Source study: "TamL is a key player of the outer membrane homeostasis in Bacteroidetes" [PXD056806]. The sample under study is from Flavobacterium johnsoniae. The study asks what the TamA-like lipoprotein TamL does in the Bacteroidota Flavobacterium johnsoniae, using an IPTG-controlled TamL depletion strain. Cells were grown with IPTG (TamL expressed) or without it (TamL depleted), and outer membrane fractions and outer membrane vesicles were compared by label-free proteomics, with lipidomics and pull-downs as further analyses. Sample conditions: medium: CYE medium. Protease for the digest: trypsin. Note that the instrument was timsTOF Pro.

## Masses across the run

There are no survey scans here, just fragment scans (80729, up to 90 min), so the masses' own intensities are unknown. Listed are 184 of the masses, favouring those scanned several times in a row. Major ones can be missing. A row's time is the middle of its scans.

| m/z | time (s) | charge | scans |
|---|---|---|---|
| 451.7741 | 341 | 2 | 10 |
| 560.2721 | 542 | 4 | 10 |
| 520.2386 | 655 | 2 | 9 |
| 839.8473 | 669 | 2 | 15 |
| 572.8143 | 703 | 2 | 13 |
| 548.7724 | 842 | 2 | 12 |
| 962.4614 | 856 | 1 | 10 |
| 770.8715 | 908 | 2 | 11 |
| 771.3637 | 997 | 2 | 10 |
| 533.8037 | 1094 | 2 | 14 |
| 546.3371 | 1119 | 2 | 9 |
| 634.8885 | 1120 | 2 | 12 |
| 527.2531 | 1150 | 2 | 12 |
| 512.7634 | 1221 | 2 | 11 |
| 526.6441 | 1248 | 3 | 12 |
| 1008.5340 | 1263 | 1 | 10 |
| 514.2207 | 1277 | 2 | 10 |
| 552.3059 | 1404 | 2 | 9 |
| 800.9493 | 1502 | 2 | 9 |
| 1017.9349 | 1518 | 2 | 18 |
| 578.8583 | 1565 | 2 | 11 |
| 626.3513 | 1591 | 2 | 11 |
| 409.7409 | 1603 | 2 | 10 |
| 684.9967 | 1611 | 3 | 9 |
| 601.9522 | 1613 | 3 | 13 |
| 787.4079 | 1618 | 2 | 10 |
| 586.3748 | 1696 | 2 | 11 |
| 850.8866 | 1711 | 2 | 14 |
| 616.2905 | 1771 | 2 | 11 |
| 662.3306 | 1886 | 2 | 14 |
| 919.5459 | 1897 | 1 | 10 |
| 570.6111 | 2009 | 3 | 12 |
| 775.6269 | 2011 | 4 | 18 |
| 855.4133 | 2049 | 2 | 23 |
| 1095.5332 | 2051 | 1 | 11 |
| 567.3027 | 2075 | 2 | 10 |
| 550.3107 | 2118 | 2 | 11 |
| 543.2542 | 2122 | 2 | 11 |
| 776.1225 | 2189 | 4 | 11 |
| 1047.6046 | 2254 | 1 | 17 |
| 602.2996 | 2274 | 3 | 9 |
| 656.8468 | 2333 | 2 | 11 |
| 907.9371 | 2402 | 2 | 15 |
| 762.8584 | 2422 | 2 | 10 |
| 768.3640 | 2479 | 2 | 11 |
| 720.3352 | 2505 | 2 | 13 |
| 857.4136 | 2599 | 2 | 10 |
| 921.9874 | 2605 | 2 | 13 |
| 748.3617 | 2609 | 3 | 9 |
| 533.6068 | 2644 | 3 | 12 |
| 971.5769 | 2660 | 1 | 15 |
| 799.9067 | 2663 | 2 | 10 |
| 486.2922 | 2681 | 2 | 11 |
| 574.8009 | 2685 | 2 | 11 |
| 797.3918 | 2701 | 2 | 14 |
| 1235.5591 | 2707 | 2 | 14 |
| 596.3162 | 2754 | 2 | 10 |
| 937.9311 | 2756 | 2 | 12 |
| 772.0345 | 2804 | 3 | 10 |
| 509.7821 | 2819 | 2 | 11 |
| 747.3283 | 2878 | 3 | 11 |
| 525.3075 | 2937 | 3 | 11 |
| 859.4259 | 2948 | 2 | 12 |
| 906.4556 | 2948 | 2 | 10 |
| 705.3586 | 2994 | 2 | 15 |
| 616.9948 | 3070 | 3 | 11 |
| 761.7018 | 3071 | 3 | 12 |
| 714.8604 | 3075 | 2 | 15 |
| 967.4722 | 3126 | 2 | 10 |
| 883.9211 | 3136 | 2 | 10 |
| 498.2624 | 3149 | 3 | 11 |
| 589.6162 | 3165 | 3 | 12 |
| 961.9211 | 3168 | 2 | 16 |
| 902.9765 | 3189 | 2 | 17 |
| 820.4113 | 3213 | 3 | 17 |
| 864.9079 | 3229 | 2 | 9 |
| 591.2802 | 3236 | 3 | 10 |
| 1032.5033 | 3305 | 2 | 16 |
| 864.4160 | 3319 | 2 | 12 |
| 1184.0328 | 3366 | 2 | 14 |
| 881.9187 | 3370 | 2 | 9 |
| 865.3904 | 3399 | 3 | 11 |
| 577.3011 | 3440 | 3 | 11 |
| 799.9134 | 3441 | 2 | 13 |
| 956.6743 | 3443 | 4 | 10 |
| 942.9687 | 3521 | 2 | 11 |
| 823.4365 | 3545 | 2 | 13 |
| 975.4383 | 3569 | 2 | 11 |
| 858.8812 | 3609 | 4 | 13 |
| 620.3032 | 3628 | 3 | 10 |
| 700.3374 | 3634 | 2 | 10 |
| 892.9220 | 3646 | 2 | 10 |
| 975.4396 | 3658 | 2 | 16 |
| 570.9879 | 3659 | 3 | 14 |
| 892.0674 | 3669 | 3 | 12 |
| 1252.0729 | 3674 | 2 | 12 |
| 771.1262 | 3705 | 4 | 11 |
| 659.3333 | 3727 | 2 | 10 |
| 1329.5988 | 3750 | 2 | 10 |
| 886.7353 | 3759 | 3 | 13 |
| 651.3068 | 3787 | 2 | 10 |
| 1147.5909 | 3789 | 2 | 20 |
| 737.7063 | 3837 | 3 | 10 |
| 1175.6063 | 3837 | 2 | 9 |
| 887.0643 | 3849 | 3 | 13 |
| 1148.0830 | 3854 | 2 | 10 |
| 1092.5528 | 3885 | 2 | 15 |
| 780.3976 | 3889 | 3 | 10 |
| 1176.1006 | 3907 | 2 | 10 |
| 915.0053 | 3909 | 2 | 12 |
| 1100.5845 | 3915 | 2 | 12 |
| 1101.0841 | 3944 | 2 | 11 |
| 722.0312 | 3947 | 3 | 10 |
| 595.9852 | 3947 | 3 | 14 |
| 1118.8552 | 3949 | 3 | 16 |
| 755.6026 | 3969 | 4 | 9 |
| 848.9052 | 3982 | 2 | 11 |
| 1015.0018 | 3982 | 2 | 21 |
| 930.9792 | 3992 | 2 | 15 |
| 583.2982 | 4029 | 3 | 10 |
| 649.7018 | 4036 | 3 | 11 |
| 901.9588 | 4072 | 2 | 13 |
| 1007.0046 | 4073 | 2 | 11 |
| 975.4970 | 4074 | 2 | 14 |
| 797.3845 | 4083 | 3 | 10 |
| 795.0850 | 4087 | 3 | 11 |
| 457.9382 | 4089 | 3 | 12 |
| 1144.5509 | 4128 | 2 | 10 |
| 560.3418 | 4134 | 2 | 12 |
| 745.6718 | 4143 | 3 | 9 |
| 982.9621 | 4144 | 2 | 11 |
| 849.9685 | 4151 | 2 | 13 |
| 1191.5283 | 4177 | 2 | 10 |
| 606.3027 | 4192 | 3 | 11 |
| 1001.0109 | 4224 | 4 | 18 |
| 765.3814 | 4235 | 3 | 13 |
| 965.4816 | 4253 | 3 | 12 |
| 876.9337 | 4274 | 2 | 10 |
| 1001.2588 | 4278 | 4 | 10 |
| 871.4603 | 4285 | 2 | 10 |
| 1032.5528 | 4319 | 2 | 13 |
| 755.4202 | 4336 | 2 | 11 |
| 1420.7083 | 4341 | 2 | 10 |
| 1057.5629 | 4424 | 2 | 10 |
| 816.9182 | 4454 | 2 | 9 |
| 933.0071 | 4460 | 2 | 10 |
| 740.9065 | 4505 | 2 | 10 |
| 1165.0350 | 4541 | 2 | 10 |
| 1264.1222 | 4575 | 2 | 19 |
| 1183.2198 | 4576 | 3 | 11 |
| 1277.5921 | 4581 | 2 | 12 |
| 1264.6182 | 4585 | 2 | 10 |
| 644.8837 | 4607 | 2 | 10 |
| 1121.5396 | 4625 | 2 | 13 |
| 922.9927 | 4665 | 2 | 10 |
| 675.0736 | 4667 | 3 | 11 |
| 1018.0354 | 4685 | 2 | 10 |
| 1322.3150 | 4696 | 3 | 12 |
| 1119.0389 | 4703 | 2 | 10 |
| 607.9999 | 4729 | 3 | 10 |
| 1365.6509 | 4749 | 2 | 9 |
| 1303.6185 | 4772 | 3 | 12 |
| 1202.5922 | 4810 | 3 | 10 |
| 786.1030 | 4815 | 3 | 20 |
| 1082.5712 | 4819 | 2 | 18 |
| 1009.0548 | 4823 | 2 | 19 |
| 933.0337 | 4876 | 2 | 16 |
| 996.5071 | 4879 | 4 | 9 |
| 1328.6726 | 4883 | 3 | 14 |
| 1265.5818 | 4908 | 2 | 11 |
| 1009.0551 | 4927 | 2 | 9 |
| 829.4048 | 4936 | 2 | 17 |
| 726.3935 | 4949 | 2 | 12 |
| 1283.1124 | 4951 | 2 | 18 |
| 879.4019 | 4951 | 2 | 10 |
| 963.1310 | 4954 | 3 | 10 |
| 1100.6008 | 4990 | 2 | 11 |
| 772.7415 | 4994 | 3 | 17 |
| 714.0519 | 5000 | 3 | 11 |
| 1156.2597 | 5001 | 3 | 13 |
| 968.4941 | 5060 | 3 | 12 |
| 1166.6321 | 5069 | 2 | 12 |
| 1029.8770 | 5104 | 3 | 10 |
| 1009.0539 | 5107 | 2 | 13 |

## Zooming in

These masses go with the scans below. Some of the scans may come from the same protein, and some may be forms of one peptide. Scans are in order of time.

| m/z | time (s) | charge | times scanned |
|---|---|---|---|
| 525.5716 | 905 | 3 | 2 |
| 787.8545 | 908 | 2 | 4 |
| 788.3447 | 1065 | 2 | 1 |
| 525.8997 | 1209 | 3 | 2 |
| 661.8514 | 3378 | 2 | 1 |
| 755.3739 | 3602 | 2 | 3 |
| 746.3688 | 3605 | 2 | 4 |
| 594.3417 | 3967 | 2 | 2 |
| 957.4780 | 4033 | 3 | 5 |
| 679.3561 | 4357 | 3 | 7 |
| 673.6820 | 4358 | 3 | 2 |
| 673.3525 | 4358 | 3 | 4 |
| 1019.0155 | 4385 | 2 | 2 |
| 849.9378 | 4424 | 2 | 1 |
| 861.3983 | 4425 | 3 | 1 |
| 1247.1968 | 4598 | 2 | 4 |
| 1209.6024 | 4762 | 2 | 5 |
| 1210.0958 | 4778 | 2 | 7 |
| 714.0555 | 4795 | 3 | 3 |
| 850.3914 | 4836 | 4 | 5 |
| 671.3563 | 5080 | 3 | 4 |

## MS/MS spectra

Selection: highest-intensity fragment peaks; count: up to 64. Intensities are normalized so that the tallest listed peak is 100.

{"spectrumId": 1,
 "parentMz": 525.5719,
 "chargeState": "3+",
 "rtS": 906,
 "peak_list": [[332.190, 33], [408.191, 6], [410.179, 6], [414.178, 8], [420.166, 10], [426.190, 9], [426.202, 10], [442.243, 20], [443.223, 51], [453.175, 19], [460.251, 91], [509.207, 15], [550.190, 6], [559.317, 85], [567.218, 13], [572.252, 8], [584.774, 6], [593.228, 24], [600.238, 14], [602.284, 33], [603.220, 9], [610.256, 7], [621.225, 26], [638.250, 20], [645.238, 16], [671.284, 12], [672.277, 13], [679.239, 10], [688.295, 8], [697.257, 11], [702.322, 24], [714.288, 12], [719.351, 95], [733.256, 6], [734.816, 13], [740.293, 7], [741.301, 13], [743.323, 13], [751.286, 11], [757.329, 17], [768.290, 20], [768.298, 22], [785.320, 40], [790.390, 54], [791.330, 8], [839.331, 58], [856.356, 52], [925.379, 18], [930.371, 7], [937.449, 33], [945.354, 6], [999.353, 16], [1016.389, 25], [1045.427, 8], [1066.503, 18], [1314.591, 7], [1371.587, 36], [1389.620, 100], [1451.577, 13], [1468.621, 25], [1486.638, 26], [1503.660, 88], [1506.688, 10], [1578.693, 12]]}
Candidate sequences:
- ANGEHEFAC[+57.0215]VQGQK	99%
Source protein: 4Fe-4S ferredoxin, iron-sulfur binding domain protein (Fjoh_1635, A5FJF2)
Peak identities: 1389.62 = y12; 719.35 = y6; 460.25 = y4; 1503.66 = y13; 559.32 = y5; 839.33 = b8-NH3; 790.39 = y7; 856.36 = b8; 443.22 = y4-NH3; 785.32 = b7; 1371.59 = y12-H2O; 602.28 = y10(2+); 937.45 = y8; 332.19 = y3; 1486.64 = y13-NH3; 621.23 = b6-NH3; 1016.39 = b9; 702.32 = y6-NH3; 768.30 = b7-NH3; 638.25 = b6; 442.24 = y4-H2O; 453.18 = internal GEHE; 1066.50 = y9; 757.33 = a7; 999.35 = b9-NH3; 509.21 = b5; 743.32 = y13-H2O(2+); 420.17 = b8-NH3(2+); 414.18 = internal HEF; 1314.59 = y11-H2O; 610.26 = a6

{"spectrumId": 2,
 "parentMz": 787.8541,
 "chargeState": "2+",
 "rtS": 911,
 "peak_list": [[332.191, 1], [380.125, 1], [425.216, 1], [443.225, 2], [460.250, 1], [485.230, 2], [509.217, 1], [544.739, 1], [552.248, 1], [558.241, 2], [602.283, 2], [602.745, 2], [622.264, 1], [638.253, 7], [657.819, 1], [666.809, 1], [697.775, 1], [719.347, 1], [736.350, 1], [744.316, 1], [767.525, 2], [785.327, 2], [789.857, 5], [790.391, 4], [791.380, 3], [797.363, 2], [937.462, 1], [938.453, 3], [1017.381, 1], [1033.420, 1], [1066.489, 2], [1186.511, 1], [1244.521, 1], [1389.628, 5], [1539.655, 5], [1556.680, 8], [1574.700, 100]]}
The same neutral mass as scan 1, in a different charge state and at about the same time. Recurring here: scan 1's y3, y4, y6, y7, y8, y9, y10(2+) and y12.
Candidate sequences:
- ANGEHEFAC[+57.0215]VQGQK	99%
Source protein: 4Fe-4S ferredoxin, iron-sulfur binding domain protein (Fjoh_1635, A5FJF2)
Peak identities: 1574.70 = parent; 638.25 = b6; 1389.63 = y12; 790.39 = y7; 1066.49 = y9; 602.28 = y10(2+); 558.24 = b10(2+); 443.23 = y4-NH3; 785.33 = b7; 937.46 = y8; 332.19 = y3; 622.26 = b11(2+); 719.35 = y6; 666.81 = y11(2+); 509.22 = b5; 460.25 = y4; 1186.51 = y10-NH3

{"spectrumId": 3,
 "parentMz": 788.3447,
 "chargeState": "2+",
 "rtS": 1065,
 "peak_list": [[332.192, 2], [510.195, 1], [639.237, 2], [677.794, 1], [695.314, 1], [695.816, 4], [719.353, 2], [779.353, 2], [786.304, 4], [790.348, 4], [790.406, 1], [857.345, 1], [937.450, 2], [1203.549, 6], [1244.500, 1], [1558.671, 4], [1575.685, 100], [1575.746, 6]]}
Against scan 1, the neutral mass is about 0.98 Da heavier. The peaks in common include that scan's y3, y6 and y8. Moved by the same mass: scan 1's b5 to 510.20, b6 to 639.24, b7 to 786.30, b8 to 857.35.
Candidate sequences:
- AN[+0.9840]GEHEFAC[+57.0215]VQGQK	95%
Source protein: 4Fe-4S ferredoxin, iron-sulfur binding domain protein (Fjoh_1635, A5FJF2)
Peak identities: 1575.69 = parent; 1203.55 = y10; 786.30 = b7; 937.45 = y8; 639.24 = b6; 332.19 = y3; 719.35 = y6; 1244.50 = b11; 857.35 = b8; 510.20 = b5; 695.31 = y12(2+)

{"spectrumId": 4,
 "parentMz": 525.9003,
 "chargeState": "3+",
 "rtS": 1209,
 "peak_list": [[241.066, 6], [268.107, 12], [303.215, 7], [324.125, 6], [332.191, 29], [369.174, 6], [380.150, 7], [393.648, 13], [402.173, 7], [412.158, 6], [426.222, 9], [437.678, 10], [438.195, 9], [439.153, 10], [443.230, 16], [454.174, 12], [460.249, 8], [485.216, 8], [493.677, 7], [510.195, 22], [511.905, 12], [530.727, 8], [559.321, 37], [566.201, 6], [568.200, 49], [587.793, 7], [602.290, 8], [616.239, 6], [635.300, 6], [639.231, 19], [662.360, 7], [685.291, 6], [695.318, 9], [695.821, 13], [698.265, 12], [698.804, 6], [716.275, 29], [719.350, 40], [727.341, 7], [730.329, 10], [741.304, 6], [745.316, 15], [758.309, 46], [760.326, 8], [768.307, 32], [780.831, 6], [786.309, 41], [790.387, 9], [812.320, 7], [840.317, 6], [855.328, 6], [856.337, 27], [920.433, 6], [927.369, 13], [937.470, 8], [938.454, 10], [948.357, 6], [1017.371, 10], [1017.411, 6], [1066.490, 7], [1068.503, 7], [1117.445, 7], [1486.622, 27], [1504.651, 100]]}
The same neutral mass as scan 3, at another charge, but 2 min later. The peaks in common include scan 3's b5, b6, b7, y3, y6, y8 and y12(2+).
Candidate sequences:
- AN[+0.9840]GEHEFAC[+57.0215]VQGQK	98%
Source protein: 4Fe-4S ferredoxin, iron-sulfur binding domain protein (Fjoh_1635, A5FJF2)
Peak identities: 1504.65 = y13; 758.31 = a7; 786.31 = b7; 719.35 = y6; 559.32 = y5; 768.31 = b7-H2O; 332.19 = y3; 1486.62 = y13-H2O; 510.20 = b5; 639.23 = b6; 443.23 = y4-NH3; 695.82 = y12(2+)+i; 1017.37 = b9; 790.39 = y7; 695.32 = y12(2+); 485.22 = internal HEFA; 602.29 = y10(2+); 937.47 = y8; 460.25 = y4; 1066.49 = y9; 920.43 = y8-NH3; 840.32 = b8-NH3

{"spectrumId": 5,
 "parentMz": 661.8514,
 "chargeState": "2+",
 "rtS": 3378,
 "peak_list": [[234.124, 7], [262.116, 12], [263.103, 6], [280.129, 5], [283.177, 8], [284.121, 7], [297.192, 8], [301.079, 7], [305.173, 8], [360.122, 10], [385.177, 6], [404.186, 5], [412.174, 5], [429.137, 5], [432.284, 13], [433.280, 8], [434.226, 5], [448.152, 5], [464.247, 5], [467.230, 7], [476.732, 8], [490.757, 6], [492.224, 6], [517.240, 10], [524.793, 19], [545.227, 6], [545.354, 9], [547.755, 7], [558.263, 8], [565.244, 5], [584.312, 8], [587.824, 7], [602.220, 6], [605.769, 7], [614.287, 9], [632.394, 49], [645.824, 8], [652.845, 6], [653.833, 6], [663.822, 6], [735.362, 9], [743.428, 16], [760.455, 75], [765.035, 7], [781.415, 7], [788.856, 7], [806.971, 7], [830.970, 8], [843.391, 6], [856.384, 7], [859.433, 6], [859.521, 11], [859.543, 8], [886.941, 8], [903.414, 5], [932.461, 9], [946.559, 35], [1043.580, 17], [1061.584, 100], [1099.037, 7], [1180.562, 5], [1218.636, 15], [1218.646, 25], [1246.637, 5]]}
Candidate sequences:
- NFN[+0.9840]SVQSITLAK	95%
Source protein: 4Fe-4S ferredoxin, iron-sulfur binding domain protein (Fjoh_1635, A5FJF2)
Peak identities: 1061.58 = y10; 760.46 = y7; 632.39 = y6; 946.56 = y9; 1043.58 = y10-H2O; 743.43 = y7-NH3; 432.28 = y4; 262.12 = b2; 859.52 = y8; 360.12 = b3-NH3; 234.12 = a2; 652.85 = parent-H2O(2+); 545.23 = b5-H2O; 263.10 = internal FN[+0.9840]

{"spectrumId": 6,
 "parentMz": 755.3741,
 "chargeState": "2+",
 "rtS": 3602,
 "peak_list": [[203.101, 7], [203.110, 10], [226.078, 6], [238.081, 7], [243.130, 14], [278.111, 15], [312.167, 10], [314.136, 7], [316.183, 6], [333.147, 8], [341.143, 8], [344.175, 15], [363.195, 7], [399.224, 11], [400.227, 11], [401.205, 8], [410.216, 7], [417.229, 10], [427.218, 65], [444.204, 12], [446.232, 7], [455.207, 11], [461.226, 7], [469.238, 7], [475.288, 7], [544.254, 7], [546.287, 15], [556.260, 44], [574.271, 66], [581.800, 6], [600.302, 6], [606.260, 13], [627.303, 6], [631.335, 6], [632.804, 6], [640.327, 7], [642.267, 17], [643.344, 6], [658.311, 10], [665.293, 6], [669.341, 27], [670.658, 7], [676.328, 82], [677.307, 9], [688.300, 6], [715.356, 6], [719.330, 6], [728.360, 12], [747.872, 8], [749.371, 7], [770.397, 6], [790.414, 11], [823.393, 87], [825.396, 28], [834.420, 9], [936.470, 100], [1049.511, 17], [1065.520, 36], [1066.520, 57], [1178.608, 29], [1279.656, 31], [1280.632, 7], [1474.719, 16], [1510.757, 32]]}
Candidate sequences:
- ETTLEIFNTQDAK	99%
Source protein: 4Fe-4S ferredoxin, iron-sulfur binding domain protein (Fjoh_1635, A5FJF2)
Peak identities: 936.47 = y8; 823.39 = y7; 676.33 = y6; 574.27 = b5; 427.22 = b4-H2O; 556.26 = b5-H2O; 1065.52 = y9; 1279.66 = y11; 1178.61 = y10; 669.34 = b6-H2O; 1049.51 = b9; 444.20 = y4-NH3; 658.31 = y6-H2O; 834.42 = b7; 203.10 = a2; 461.23 = y4; 640.33 = y11(2+); 314.14 = b3-H2O; 631.34 = y11-H2O(2+)

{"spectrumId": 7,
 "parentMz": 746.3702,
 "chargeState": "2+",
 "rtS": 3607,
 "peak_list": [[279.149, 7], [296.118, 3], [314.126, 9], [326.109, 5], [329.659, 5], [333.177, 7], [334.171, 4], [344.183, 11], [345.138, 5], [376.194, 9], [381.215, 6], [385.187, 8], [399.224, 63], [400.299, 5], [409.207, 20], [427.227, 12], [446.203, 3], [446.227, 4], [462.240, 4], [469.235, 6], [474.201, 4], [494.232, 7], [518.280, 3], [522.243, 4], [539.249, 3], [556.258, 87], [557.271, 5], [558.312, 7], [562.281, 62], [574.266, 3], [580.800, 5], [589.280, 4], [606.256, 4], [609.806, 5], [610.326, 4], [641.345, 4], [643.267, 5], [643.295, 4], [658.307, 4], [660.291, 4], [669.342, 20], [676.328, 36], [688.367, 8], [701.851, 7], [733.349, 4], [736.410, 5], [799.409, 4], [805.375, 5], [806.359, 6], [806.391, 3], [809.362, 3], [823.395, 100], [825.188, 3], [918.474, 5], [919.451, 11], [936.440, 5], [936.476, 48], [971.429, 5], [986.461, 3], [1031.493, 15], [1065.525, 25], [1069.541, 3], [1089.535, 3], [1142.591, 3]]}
Against scan 6, this peptide measures about 18.01 Da lighter. Shared peaks include scan 6's y6, y7, y8 and y9. Shifted by that mass: scan 6's b5 to 556.26, b9 to 1031.49.
Candidate sequences:
- [-18.0106]-ETTLEIFNTQDAK	75%
Source protein: 4Fe-4S ferredoxin, iron-sulfur binding domain protein (Fjoh_1635, A5FJF2), if the peptide is right
Peak identities: 823.40 = y7; 556.26 = b5; 399.22 = a4; 562.28 = y5; 936.48 = y8; 676.33 = y6; 1065.53 = y9; 409.21 = b4-H2O; 669.34 = b6; 1031.49 = b9; 427.23 = b4; 344.18 = internal TLE; 919.45 = y8-NH3; 333.18 = y3; 806.36 = y7-NH3; 345.14 = internal TQD; 918.47 = y8-H2O; 329.66 = y6-H2O(2+); 805.38 = y7-H2O; 580.80 = y10-H2O(2+); 658.31 = y6-H2O; 641.35 = a6

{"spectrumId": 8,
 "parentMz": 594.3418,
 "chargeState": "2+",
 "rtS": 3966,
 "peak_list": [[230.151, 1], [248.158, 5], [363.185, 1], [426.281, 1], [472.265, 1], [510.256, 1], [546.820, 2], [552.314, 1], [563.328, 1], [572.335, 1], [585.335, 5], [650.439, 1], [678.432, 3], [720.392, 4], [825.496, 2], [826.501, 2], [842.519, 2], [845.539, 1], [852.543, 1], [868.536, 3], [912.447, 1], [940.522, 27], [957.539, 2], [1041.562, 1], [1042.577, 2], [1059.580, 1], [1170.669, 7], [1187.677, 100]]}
Candidate sequences:
- PTIRPIFDTK	99%
Source protein: 4Fe-4S ferredoxin, iron-sulfur binding domain protein (Fjoh_1635, A5FJF2)
Peak identities: 1187.68 = parent; 940.52 = b8; 585.34 = parent-H2O(2+); 248.16 = y2; 720.39 = y6; 678.43 = b6; 825.50 = b7; 1041.56 = b9; 510.26 = y4; 363.19 = y3; 230.15 = y2-H2O

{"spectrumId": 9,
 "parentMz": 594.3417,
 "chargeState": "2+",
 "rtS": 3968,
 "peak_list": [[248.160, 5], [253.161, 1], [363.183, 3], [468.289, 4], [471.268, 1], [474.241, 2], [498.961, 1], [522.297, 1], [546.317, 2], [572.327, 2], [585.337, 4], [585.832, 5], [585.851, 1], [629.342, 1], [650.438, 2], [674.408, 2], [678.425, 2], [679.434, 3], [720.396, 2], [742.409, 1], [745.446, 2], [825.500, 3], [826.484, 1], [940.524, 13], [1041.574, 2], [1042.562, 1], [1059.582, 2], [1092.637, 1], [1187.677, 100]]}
The same precursor as scan 8 and at about the same time. The peaks in common include that scan's b6, b7, b8, b9, y2, y3 and y6.
Candidate sequences:
- PTIRPIFDTK	99%
Source protein: 4Fe-4S ferredoxin, iron-sulfur binding domain protein (Fjoh_1635, A5FJF2)
Peak identities: 1187.68 = parent; 940.52 = b8; 585.83 = parent-NH3(2+); 248.16 = y2; 585.34 = parent-H2O(2+); 468.29 = b4; 825.50 = b7; 363.18 = y3; 678.43 = b6; 650.44 = a6; 1041.57 = b9; 720.40 = y6

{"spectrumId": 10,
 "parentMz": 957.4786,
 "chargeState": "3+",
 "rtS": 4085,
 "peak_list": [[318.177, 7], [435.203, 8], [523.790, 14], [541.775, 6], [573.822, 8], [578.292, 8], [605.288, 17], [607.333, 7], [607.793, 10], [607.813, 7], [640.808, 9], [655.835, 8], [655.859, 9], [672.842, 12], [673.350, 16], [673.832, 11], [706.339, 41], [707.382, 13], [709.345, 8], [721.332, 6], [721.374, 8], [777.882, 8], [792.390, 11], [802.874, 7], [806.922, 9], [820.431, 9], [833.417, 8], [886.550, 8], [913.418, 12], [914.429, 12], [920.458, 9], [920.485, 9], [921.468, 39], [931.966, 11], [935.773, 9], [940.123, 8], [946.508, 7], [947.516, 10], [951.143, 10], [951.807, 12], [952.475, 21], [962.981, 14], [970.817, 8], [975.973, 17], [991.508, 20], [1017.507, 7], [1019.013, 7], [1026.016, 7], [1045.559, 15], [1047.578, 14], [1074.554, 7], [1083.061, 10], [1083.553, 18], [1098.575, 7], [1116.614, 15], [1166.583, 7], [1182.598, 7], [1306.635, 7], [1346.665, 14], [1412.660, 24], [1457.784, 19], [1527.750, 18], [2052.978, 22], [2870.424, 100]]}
Candidate sequences:
- KFNLSNEIVANGGLNGSYATITTADGNK via the M+1 peak	50%
- KFNLSNEIVANGGLN[+0.9840]GSYATITTADGNK	20%
- KFNLSNEIVAN[+0.9840]GGLNGSYATITTADGNK	10%
Source protein: 4Fe-4S ferredoxin, iron-sulfur binding domain protein (Fjoh_1635, A5FJF2)
Peak identities (top candidate): 706.34 = y7; 921.47 = y9+i; 1412.66 = y14; 991.51 = y10; 1457.78 = b14; 1083.55 = y22(2+); 605.29 = y6; 673.35 = b13(2+)+i; 1045.56 = b9; 1116.61 = b10; 672.84 = b13(2+); 947.52 = b8+i; 951.14 = parent-H2O(3+); 920.46 = y9; 640.81 = y13-H2O(2+); 833.42 = b7; 1026.02 = b20(2+); 318.18 = y3; 1098.58 = b10-H2O; 946.51 = b8; 1017.51 = b20-NH3(2+); 1019.01 = y21(2+)

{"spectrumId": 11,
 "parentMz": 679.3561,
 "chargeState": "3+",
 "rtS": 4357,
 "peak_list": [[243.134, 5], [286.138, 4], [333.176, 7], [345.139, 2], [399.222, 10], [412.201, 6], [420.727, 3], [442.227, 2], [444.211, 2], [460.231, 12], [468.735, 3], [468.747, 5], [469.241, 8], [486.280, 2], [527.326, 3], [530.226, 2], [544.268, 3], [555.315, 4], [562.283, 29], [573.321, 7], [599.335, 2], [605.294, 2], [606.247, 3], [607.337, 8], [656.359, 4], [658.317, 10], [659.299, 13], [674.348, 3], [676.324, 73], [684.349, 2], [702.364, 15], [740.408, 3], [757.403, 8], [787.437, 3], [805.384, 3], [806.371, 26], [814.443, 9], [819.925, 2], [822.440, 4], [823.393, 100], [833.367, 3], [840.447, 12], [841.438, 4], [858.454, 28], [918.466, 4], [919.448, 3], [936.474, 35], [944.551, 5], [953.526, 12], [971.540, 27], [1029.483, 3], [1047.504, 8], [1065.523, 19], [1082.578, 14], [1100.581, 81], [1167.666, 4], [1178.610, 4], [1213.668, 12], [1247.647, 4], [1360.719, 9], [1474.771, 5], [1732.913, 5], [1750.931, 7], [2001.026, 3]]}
Compared with scan 6, this peptide measures about 526.31 Da heavier. Recurring here: that scan's y6, y7, y8, y9 and y10. Shifted by that mass: scan 6's b5 to 1100.58 (b10 here), b7 to 1360.72 (b12 here).
Candidate sequences:
- GDIIKETTLEIFNTQDAK	99%
Source protein: 4Fe-4S ferredoxin, iron-sulfur binding domain protein (Fjoh_1635, A5FJF2)
Peak identities: 823.39 = y7; 1100.58 = b10; 676.32 = y6; 936.47 = y8; 562.28 = y5; 858.45 = b8; 971.54 = b9; 806.37 = y7-NH3; 1065.52 = y9; 1082.58 = b10-H2O; 659.30 = y6-NH3; 953.53 = b9-H2O; 1213.67 = b11; 460.23 = y8-NH3(2+); 840.45 = b8-H2O; 399.22 = b4; 658.32 = y6-H2O; 1360.72 = b12; 607.34 = b11(2+); 757.40 = b7; 1047.50 = y9-H2O; 333.18 = y3; 1750.93 = y15; 412.20 = y7(2+); 468.75 = y8(2+); 243.13 = internal LE; 1474.77 = b13; 1732.91 = y15-H2O; 841.44 = b8-NH3; 656.36 = b6; 1178.61 = y10; 918.47 = y8-H2O; 286.14 = b3; 544.27 = y5-H2O; 420.73 = b8-H2O(2+); 805.38 = y7-H2O; 919.45 = y8-NH3; 527.33 = b5; 486.28 = b9(2+); 345.14 = internal TQD; 444.21 = y4-NH3

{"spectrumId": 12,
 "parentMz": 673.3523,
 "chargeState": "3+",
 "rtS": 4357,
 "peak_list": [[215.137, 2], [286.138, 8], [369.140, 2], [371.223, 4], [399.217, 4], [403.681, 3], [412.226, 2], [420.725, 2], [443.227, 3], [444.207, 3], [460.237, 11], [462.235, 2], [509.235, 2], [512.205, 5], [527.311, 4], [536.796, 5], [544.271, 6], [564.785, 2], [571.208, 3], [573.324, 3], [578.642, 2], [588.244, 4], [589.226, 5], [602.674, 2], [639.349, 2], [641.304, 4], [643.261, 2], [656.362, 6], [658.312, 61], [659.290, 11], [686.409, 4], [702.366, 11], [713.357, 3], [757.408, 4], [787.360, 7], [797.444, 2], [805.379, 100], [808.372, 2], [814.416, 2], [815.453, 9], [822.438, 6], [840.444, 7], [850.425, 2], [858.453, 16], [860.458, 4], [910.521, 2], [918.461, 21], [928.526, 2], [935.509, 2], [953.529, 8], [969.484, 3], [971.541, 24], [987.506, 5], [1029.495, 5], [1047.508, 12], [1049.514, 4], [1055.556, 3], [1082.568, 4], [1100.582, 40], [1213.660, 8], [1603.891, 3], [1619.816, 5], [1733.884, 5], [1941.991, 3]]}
Compared with scan 11, this peptide measures about 18.01 Da lighter. The peaks in common include that scan's b3, b4, b6, b7, b8, b9, b10 and b11. Shifted by that mass: scan 11's y5 to 544.27, y6 to 658.31, y7 to 805.38, y8 to 918.46, y9 to 1047.51.
Candidate sequences:
- GDIIKETTLEIFNT[-18.0106]QDAK	75%
- GDIIKETTLEIFNTQD[-18.0106]AK	10%
Source protein: 4Fe-4S ferredoxin, iron-sulfur binding domain protein (Fjoh_1635, A5FJF2)
Peak identities (top candidate): 805.38 = y7; 658.31 = y6; 1100.58 = b10; 971.54 = b9; 918.46 = y8; 858.45 = b8; 1047.51 = y9; 460.24 = internal KETT; 1213.66 = b11; 953.53 = b9-H2O; 286.14 = b3; 840.44 = b8-H2O; 787.36 = y7-H2O; 544.27 = y5; 656.36 = b6; 1029.50 = y9-H2O; 1619.82 = y14; 1082.57 = b10-H2O; 757.41 = b7; 399.22 = b4; 527.31 = b5; 443.23 = y4-H2O; 444.21 = y4-NH3; 215.14 = internal TL; 420.73 = b8-H2O(2+)

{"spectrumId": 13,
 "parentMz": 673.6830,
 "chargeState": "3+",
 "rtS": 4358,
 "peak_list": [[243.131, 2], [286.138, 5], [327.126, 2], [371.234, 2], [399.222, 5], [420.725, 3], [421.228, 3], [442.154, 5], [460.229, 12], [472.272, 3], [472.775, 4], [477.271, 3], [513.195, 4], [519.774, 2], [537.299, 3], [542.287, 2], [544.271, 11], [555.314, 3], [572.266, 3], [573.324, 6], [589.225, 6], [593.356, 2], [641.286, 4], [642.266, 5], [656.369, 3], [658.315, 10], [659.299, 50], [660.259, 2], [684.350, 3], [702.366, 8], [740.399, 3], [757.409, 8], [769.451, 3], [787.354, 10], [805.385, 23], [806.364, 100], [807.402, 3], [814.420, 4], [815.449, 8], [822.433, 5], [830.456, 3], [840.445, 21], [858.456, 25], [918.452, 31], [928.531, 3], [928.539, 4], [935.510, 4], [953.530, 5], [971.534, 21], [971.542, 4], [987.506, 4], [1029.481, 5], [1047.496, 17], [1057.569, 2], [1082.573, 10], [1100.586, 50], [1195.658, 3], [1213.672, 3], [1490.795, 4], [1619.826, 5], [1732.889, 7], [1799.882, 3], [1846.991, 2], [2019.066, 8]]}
Compared with scan 11, the neutral mass is about 17.02 Da lighter. Recurring here: scan 11's b3, b4, b6, b7, b8, b9, b10 and b11. Shifted by that mass, divided by the ion's charge: that scan's y6 to 659.30, y7 to 806.36, y8(2+) to 460.23.
Candidate sequences:
- GDIIKETTLEIFN[-17.0265]TQDAK	65%
- GDIIKETTLEIFNTQ[-17.0265]DAK	5%
Source protein: 4Fe-4S ferredoxin, iron-sulfur binding domain protein (Fjoh_1635, A5FJF2), if the peptide is right
Peak identities (top candidate): 806.36 = y7; 1100.59 = b10; 659.30 = y6; 858.46 = b8; 840.45 = b8-H2O; 460.23 = y8(2+); 544.27 = y5-H2O; 1082.57 = b10-H2O; 757.41 = b7; 399.22 = b4; 286.14 = b3; 442.15 = internal N[-17.0265]TQD; 953.53 = b9-H2O; 642.27 = y6-NH3; 971.54 = b9; 641.29 = y6-H2O; 477.27 = b9-H2O(2+); 1195.66 = b11-H2O; 1213.67 = b11; 656.37 = b6; 420.73 = b8-H2O(2+); 830.46 = a8; 1846.99 = y16; 542.29 = b10-NH3(2+)

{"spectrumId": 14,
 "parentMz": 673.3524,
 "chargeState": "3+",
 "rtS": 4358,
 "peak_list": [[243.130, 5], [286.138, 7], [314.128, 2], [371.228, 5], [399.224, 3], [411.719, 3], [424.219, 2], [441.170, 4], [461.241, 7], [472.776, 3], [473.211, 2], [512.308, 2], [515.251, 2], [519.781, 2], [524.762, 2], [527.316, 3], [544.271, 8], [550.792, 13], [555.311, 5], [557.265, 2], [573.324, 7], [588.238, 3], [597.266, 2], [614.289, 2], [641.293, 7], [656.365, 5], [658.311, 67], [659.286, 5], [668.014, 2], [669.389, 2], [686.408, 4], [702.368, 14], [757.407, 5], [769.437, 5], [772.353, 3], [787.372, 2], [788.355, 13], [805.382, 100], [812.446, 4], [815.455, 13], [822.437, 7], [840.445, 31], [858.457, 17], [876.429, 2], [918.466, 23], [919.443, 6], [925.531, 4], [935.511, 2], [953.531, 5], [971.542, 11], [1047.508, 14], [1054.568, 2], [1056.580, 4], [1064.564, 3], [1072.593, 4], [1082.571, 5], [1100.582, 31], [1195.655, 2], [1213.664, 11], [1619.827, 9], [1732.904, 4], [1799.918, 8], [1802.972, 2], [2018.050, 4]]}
Compared with scan 11, the neutral mass is about 18.01 Da lighter. The peaks in common include scan 11's b4, b5, b6, b7, b8, b9, b10 and b11. Moved by the same mass: scan 11's y5 to 544.27, y6 to 658.31, y7 to 805.38, y8 to 918.47, y9 to 1047.51.
Candidate sequences:
- GDIIKETTLEIFNT[-18.0106]QDAK	80%
- GDIIKETTLEIFNTQD[-18.0106]AK	5%
Source protein: 4Fe-4S ferredoxin, iron-sulfur binding domain protein (Fjoh_1635, A5FJF2)
Peak identities (top candidate): 805.38 = y7; 658.31 = y6; 840.45 = b8-H2O; 1100.58 = b10; 918.47 = y8; 858.46 = b8; 1047.51 = y9; 788.36 = y7-NH3; 550.79 = b10(2+); 1213.66 = b11; 971.54 = b9; 1619.83 = y14; 544.27 = y5; 461.24 = y4; 641.29 = y6-NH3; 286.14 = b3; 757.41 = b7; 953.53 = b9-H2O; 371.23 = a4; 1082.57 = b10-H2O; 656.37 = b6; 2018.05 = parent; 1072.59 = a10; 441.17 = internal NT[-18.0106]QD; 1732.90 = y15; 399.22 = b4; 527.32 = b5; 473.21 = internal FNT[-18.0106]Q; 515.25 = y9-H2O(2+); 1195.66 = b11-H2O; 787.37 = y7-H2O

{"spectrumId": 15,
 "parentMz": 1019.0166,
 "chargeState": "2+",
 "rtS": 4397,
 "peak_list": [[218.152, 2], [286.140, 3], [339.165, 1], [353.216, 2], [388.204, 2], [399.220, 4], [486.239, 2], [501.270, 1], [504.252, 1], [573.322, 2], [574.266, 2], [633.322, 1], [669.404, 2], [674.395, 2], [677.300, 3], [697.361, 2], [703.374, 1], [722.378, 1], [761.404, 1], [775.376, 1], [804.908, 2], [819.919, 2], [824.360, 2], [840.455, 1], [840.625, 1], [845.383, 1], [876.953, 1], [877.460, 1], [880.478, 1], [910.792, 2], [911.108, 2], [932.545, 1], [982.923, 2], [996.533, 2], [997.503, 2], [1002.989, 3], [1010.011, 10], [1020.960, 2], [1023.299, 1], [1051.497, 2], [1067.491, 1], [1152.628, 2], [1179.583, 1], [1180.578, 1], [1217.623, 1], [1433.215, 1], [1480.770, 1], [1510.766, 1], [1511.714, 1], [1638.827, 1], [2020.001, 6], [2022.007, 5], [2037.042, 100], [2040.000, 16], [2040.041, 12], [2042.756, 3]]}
Candidate sequences: no confident match

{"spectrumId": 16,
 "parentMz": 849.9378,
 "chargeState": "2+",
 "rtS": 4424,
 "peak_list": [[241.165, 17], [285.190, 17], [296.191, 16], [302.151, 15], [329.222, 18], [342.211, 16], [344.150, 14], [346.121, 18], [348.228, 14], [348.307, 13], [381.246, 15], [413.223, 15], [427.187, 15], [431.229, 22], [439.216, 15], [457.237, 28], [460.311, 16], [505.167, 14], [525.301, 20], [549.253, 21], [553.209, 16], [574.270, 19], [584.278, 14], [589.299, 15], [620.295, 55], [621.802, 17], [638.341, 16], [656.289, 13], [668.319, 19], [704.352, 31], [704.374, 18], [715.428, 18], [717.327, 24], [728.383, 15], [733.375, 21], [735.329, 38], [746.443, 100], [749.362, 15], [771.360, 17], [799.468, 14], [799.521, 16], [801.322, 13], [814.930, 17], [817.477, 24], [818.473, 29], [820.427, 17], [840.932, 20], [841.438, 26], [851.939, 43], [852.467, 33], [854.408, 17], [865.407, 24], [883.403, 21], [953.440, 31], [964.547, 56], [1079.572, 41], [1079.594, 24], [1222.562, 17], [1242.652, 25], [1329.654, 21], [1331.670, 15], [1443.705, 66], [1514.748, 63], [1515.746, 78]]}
Candidate sequences:
- ALAGGSYDFAGAASLLSK	99%
Source protein: 4Fe-4S ferredoxin, iron-sulfur binding domain protein (Fjoh_1635, A5FJF2)
Peak identities: 746.44 = y8; 1515.75 = y16+i; 1443.71 = y15; 1514.75 = y16; 964.55 = y10; 620.30 = b7; 1079.57 = y11; 735.33 = b8; 953.44 = b10; 457.24 = b6; 841.44 = parent-NH3(2+); 1242.65 = y12; 717.33 = b8-H2O; 817.48 = y9; 1329.65 = y13; 840.93 = parent-H2O(2+); 329.22 = y3-H2O; 460.31 = y4; 749.36 = y16-NH3(2+); 799.47 = y9-H2O

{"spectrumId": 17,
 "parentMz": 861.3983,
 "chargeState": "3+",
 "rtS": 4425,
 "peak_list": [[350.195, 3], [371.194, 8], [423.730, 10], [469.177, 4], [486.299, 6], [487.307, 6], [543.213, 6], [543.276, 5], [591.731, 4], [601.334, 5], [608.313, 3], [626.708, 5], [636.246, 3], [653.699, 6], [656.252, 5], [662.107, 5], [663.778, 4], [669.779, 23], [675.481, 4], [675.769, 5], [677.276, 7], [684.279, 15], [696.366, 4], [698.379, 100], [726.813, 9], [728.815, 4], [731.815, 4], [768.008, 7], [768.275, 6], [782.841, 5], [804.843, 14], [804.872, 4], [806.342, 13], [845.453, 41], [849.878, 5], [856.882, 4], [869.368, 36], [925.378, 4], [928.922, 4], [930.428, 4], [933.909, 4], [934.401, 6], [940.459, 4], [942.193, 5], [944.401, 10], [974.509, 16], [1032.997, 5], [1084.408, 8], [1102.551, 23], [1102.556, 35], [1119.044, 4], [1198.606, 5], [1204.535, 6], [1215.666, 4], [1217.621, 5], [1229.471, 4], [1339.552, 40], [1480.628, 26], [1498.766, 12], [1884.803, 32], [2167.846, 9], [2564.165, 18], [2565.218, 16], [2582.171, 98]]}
Candidate sequences:
- TGMGDGQHANN[+0.9840]PWLQEFPDPITR	35%
- TGMGDGQ[+0.9840]HANNPWLQEFPDPITR	30%
- TGMGDGQHAN[+0.9840]NPWLQEFPDPITR	25%
Source protein: 4Fe-4S ferredoxin, iron-sulfur binding domain protein (Fjoh_1635, A5FJF2)
Peak identities (top candidate): 698.38 = y6; 2582.17 = parent; 845.45 = y7; 869.37 = b16(2+); 1884.80 = b17; 1480.63 = b14; 1102.55 = y9; 974.51 = y8; 684.28 = b13(2+); 804.84 = b15(2+); 1498.77 = y12; 1084.41 = b11; 371.19 = internal LQE; 1204.54 = b22(2+); 486.30 = y4; 934.40 = b17-NH3(2+); 675.77 = b13-NH3(2+); 543.28 = y9-NH3(2+); 601.33 = y5; 1198.61 = y10-NH3; 933.91 = b17-H2O(2+); 731.82 = b14-H2O(2+); 608.31 = y10(2+)

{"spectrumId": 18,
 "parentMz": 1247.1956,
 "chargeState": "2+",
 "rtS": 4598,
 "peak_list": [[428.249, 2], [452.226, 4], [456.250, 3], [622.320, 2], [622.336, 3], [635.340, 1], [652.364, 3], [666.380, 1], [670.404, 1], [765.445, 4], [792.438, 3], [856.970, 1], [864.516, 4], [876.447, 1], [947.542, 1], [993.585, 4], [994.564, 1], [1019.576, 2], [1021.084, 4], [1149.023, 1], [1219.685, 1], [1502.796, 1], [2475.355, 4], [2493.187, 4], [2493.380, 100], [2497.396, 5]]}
Candidate sequences:
- LENVPVIVQPGQAVGTVGLAVGYGR	90%
Source protein: 4Fe-4S ferredoxin, iron-sulfur binding domain protein (Fjoh_1635, A5FJF2)
Peak identities: 2493.38 = parent; 765.45 = b7; 864.52 = b8; 452.23 = y4; 792.44 = y8; 456.25 = b4; 622.34 = y6; 652.36 = b6; 1019.58 = y21(2+); 428.25 = a4; 635.34 = b6-NH3; 1219.69 = y13

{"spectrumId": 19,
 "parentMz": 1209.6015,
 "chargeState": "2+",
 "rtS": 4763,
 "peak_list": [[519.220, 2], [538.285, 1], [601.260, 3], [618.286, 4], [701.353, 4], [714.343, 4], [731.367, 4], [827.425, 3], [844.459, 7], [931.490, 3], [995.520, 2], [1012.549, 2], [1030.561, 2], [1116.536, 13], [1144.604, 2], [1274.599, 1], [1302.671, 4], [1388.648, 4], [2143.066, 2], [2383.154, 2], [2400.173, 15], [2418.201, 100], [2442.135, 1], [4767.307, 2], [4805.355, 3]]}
Candidate sequences:
- QFQDVLLSVNGTPGNFYDYLK	99%
Source protein: 4Fe-4S ferredoxin, iron-sulfur binding domain protein (Fjoh_1635, A5FJF2)
Peak identities: 2418.20 = parent; 1116.54 = y9; 844.46 = b7; 714.34 = b6-NH3; 701.35 = y5; 731.37 = b6; 618.29 = b5; 1388.65 = y12; 1302.67 = b12; 931.49 = b8; 827.43 = b7-NH3; 601.26 = b5-NH3; 1012.55 = b9-H2O; 519.22 = b4; 1144.60 = b10; 2143.07 = y19; 1030.56 = b9; 1274.60 = y11; 538.29 = y4

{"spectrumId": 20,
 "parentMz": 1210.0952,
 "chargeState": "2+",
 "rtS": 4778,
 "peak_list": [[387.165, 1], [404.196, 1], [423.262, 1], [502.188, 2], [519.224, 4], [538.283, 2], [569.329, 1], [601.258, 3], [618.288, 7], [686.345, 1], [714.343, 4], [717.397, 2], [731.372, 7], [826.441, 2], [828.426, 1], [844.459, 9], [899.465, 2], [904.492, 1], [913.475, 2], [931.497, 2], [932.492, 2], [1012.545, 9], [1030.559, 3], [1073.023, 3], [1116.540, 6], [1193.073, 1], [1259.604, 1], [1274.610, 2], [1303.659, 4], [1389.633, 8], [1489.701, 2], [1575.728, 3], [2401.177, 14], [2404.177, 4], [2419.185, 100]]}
Compared with scan 19, the neutral mass is about 0.99 Da heavier. The peaks in common include that scan's b5, b6, b7, b8, b9, y4, y9 and y11. Shifted by that mass: that scan's b12 to 1303.66, y12 to 1389.63.
Candidate sequences:
- QFQDVLLSVN[+0.9840]GTPGNFYDYLK	99%
Source protein: 4Fe-4S ferredoxin, iron-sulfur binding domain protein (Fjoh_1635, A5FJF2)
Peak identities: 2419.19 = parent; 1012.55 = b9-H2O; 844.46 = b7; 1389.63 = y12; 731.37 = b6; 618.29 = b5; 1116.54 = y9; 1303.66 = b12; 714.34 = b6-NH3; 519.22 = b4; 1030.56 = b9; 601.26 = b5-NH3; 1575.73 = y14; 1274.61 = y11; 913.48 = b8-H2O; 502.19 = b4-NH3; 538.28 = y4; 826.44 = b7-H2O; 931.50 = b8; 387.17 = b3-NH3; 423.26 = y3; 404.20 = b3

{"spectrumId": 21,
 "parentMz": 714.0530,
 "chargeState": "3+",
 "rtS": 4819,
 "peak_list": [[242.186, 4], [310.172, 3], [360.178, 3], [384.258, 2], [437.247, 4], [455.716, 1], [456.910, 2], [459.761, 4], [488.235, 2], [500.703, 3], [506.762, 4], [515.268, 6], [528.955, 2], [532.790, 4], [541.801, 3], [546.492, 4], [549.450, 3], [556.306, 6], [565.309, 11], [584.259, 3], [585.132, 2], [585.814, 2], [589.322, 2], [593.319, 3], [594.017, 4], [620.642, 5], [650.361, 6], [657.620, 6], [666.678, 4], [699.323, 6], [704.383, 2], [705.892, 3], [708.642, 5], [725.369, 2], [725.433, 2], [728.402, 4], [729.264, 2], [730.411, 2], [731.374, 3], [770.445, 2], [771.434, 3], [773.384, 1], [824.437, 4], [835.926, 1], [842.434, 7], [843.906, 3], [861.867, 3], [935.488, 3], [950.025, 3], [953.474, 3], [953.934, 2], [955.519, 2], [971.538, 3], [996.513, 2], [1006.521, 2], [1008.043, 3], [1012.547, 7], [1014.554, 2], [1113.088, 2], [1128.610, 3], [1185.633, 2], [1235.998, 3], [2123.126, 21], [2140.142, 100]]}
Candidate sequences:
- KAALKEEMQVGINAYALYK	50%
- KAALKEEMQVGLNAYALYK	50%
Source protein: 4Fe-4S ferredoxin, iron-sulfur binding domain protein (Fjoh_1635, A5FJF2)
Peak identities (top candidate): 2140.14 = parent; 1012.55 = y9; 842.43 = y7; 515.27 = b9(2+); 556.31 = y10(2+); 506.76 = b9-NH3(2+); 728.40 = y6; 935.49 = y16(2+); 593.32 = b11(2+); 310.17 = y2; 1128.61 = b10; 770.45 = b7; 1006.52 = y18(2+); 1185.63 = b11; 384.26 = b4; 955.52 = y8

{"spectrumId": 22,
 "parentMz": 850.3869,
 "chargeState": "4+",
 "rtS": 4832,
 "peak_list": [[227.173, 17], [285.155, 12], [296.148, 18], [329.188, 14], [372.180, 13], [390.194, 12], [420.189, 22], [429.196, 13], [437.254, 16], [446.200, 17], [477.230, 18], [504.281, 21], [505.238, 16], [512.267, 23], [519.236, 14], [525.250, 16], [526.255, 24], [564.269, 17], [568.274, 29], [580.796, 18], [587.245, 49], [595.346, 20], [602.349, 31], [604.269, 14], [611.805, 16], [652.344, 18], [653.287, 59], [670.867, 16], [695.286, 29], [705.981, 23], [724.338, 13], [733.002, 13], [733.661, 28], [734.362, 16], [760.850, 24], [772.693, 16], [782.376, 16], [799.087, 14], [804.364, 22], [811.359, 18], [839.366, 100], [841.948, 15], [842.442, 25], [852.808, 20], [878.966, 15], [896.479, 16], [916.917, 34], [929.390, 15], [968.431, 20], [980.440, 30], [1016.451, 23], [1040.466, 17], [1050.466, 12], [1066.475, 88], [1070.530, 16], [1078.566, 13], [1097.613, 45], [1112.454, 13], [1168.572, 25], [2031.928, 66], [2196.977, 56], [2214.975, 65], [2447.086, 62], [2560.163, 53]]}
Candidate sequences:
- HWNEQPMVSLDHQEVEATTVDLWESFDR	60%
Source protein: 4Fe-4S ferredoxin, iron-sulfur binding domain protein (Fjoh_1635, A5FJF2), if the peptide is right
Peak identities: 839.37 = y6; 1066.48 = b18(2+); 2214.98 = b19-H2O; 2447.09 = b21; 653.29 = y5; 2560.16 = b22; 980.44 = b16(2+); 695.29 = b5; 420.19 = y6(2+); 296.15 = a2; 429.20 = internal EVEA

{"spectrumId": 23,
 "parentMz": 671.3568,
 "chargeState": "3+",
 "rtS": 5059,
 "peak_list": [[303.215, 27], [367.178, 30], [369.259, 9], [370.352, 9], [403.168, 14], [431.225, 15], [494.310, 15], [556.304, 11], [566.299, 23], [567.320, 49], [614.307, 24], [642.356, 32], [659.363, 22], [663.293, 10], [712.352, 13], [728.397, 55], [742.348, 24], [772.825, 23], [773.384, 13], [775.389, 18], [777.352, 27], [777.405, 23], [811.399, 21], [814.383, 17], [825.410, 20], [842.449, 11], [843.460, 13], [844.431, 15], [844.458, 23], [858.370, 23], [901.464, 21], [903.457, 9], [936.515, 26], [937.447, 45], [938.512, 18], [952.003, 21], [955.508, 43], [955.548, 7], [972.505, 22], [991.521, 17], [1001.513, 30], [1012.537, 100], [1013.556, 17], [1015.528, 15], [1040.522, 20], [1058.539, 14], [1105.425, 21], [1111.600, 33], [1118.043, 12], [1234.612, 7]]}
Candidate sequences:
- AALKEEMQVGINAYALYK	45%
- AALKEEMQVGLNAYALYK	45%
Source protein: 4Fe-4S ferredoxin, iron-sulfur binding domain protein (Fjoh_1635, A5FJF2)
Peak identities (top candidate): 1012.54 = y9; 728.40 = y6; 955.51 = y8; 1111.60 = y10; 642.36 = b6; 825.41 = y7-NH3; 1040.52 = b10-NH3; 938.51 = y8-NH3; 773.38 = b7; 556.30 = y10(2+); 842.45 = y7

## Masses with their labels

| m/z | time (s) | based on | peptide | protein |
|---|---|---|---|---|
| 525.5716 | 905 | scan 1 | ANGEHEFAC[+57.0215]VQGQK | 4Fe-4S ferredoxin, iron-sulfur binding domain protein (A5FJF2) |
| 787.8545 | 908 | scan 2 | ANGEHEFAC[+57.0215]VQGQK | 4Fe-4S ferredoxin, iron-sulfur binding domain protein (A5FJF2) |
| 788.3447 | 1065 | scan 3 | AN[+0.9840]GEHEFAC[+57.0215]VQGQK | 4Fe-4S ferredoxin, iron-sulfur binding domain protein (A5FJF2) |
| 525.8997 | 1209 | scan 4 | AN[+0.9840]GEHEFAC[+57.0215]VQGQK | 4Fe-4S ferredoxin, iron-sulfur binding domain protein (A5FJF2) |
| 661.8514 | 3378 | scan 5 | NFN[+0.9840]SVQSITLAK | 4Fe-4S ferredoxin, iron-sulfur binding domain protein (A5FJF2) |
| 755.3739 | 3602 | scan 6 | ETTLEIFNTQDAK | 4Fe-4S ferredoxin, iron-sulfur binding domain protein (A5FJF2) |
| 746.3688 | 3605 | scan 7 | [-18.0106]-ETTLEIFNTQDAK (uncertain) | 4Fe-4S ferredoxin, iron-sulfur binding domain protein (A5FJF2), if the peptide is right |
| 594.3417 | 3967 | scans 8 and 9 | PTIRPIFDTK | 4Fe-4S ferredoxin, iron-sulfur binding domain protein (A5FJF2) |
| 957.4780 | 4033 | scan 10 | KFNLSNEIVANGGLNGSYATITTADGNK via the M+1 peak (modification uncertain) | 4Fe-4S ferredoxin, iron-sulfur binding domain protein (A5FJF2) |
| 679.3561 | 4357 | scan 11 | GDIIKETTLEIFNTQDAK | 4Fe-4S ferredoxin, iron-sulfur binding domain protein (A5FJF2) |
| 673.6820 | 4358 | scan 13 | GDIIKETTLEIFN[-17.0265]TQDAK (uncertain) | 4Fe-4S ferredoxin, iron-sulfur binding domain protein (A5FJF2), if the peptide is right |
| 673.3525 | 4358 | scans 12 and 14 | GDIIKETTLEIFNT[-18.0106]QDAK (site uncertain) | 4Fe-4S ferredoxin, iron-sulfur binding domain protein (A5FJF2) |
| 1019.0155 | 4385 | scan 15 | unlabelled | - |
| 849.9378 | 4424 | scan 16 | ALAGGSYDFAGAASLLSK | 4Fe-4S ferredoxin, iron-sulfur binding domain protein (A5FJF2) |
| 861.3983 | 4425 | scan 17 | TGMGDGQHANN[+0.9840]PWLQEFPDPITR (site uncertain) | 4Fe-4S ferredoxin, iron-sulfur binding domain protein (A5FJF2) |
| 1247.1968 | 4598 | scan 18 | LENVPVIVQPGQAVGTVGLAVGYGR | 4Fe-4S ferredoxin, iron-sulfur binding domain protein (A5FJF2) |
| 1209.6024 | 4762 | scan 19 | QFQDVLLSVNGTPGNFYDYLK | 4Fe-4S ferredoxin, iron-sulfur binding domain protein (A5FJF2) |
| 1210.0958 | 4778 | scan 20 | QFQDVLLSVN[+0.9840]GTPGNFYDYLK | 4Fe-4S ferredoxin, iron-sulfur binding domain protein (A5FJF2) |
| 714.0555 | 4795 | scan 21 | KAALKEEMQVGINAYALYK (I or L uncertain) | 4Fe-4S ferredoxin, iron-sulfur binding domain protein (A5FJF2) |
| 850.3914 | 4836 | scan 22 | HWNEQPMVSLDHQEVEATTVDLWESFDR (uncertain) | 4Fe-4S ferredoxin, iron-sulfur binding domain protein (A5FJF2), if the peptide is right |
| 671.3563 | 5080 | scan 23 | AALKEEMQVGINAYALYK (I or L uncertain) | 4Fe-4S ferredoxin, iron-sulfur binding domain protein (A5FJF2) |

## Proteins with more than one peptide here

- Scans 1, 2, 3, 4, 5, 6, 8, 9, 10, 11, 12, 14, 16, 17, 18, 19, 20, 21 and 23: 12 peptides of 4Fe-4S ferredoxin, iron-sulfur binding domain protein (Fjoh_1635, A5FJF2). These scans cover residues 473-503, 530-547, 562-584, 600-697 and 703-720 of its 1019 residues. Scans 7, 13 and 22 may belong here too.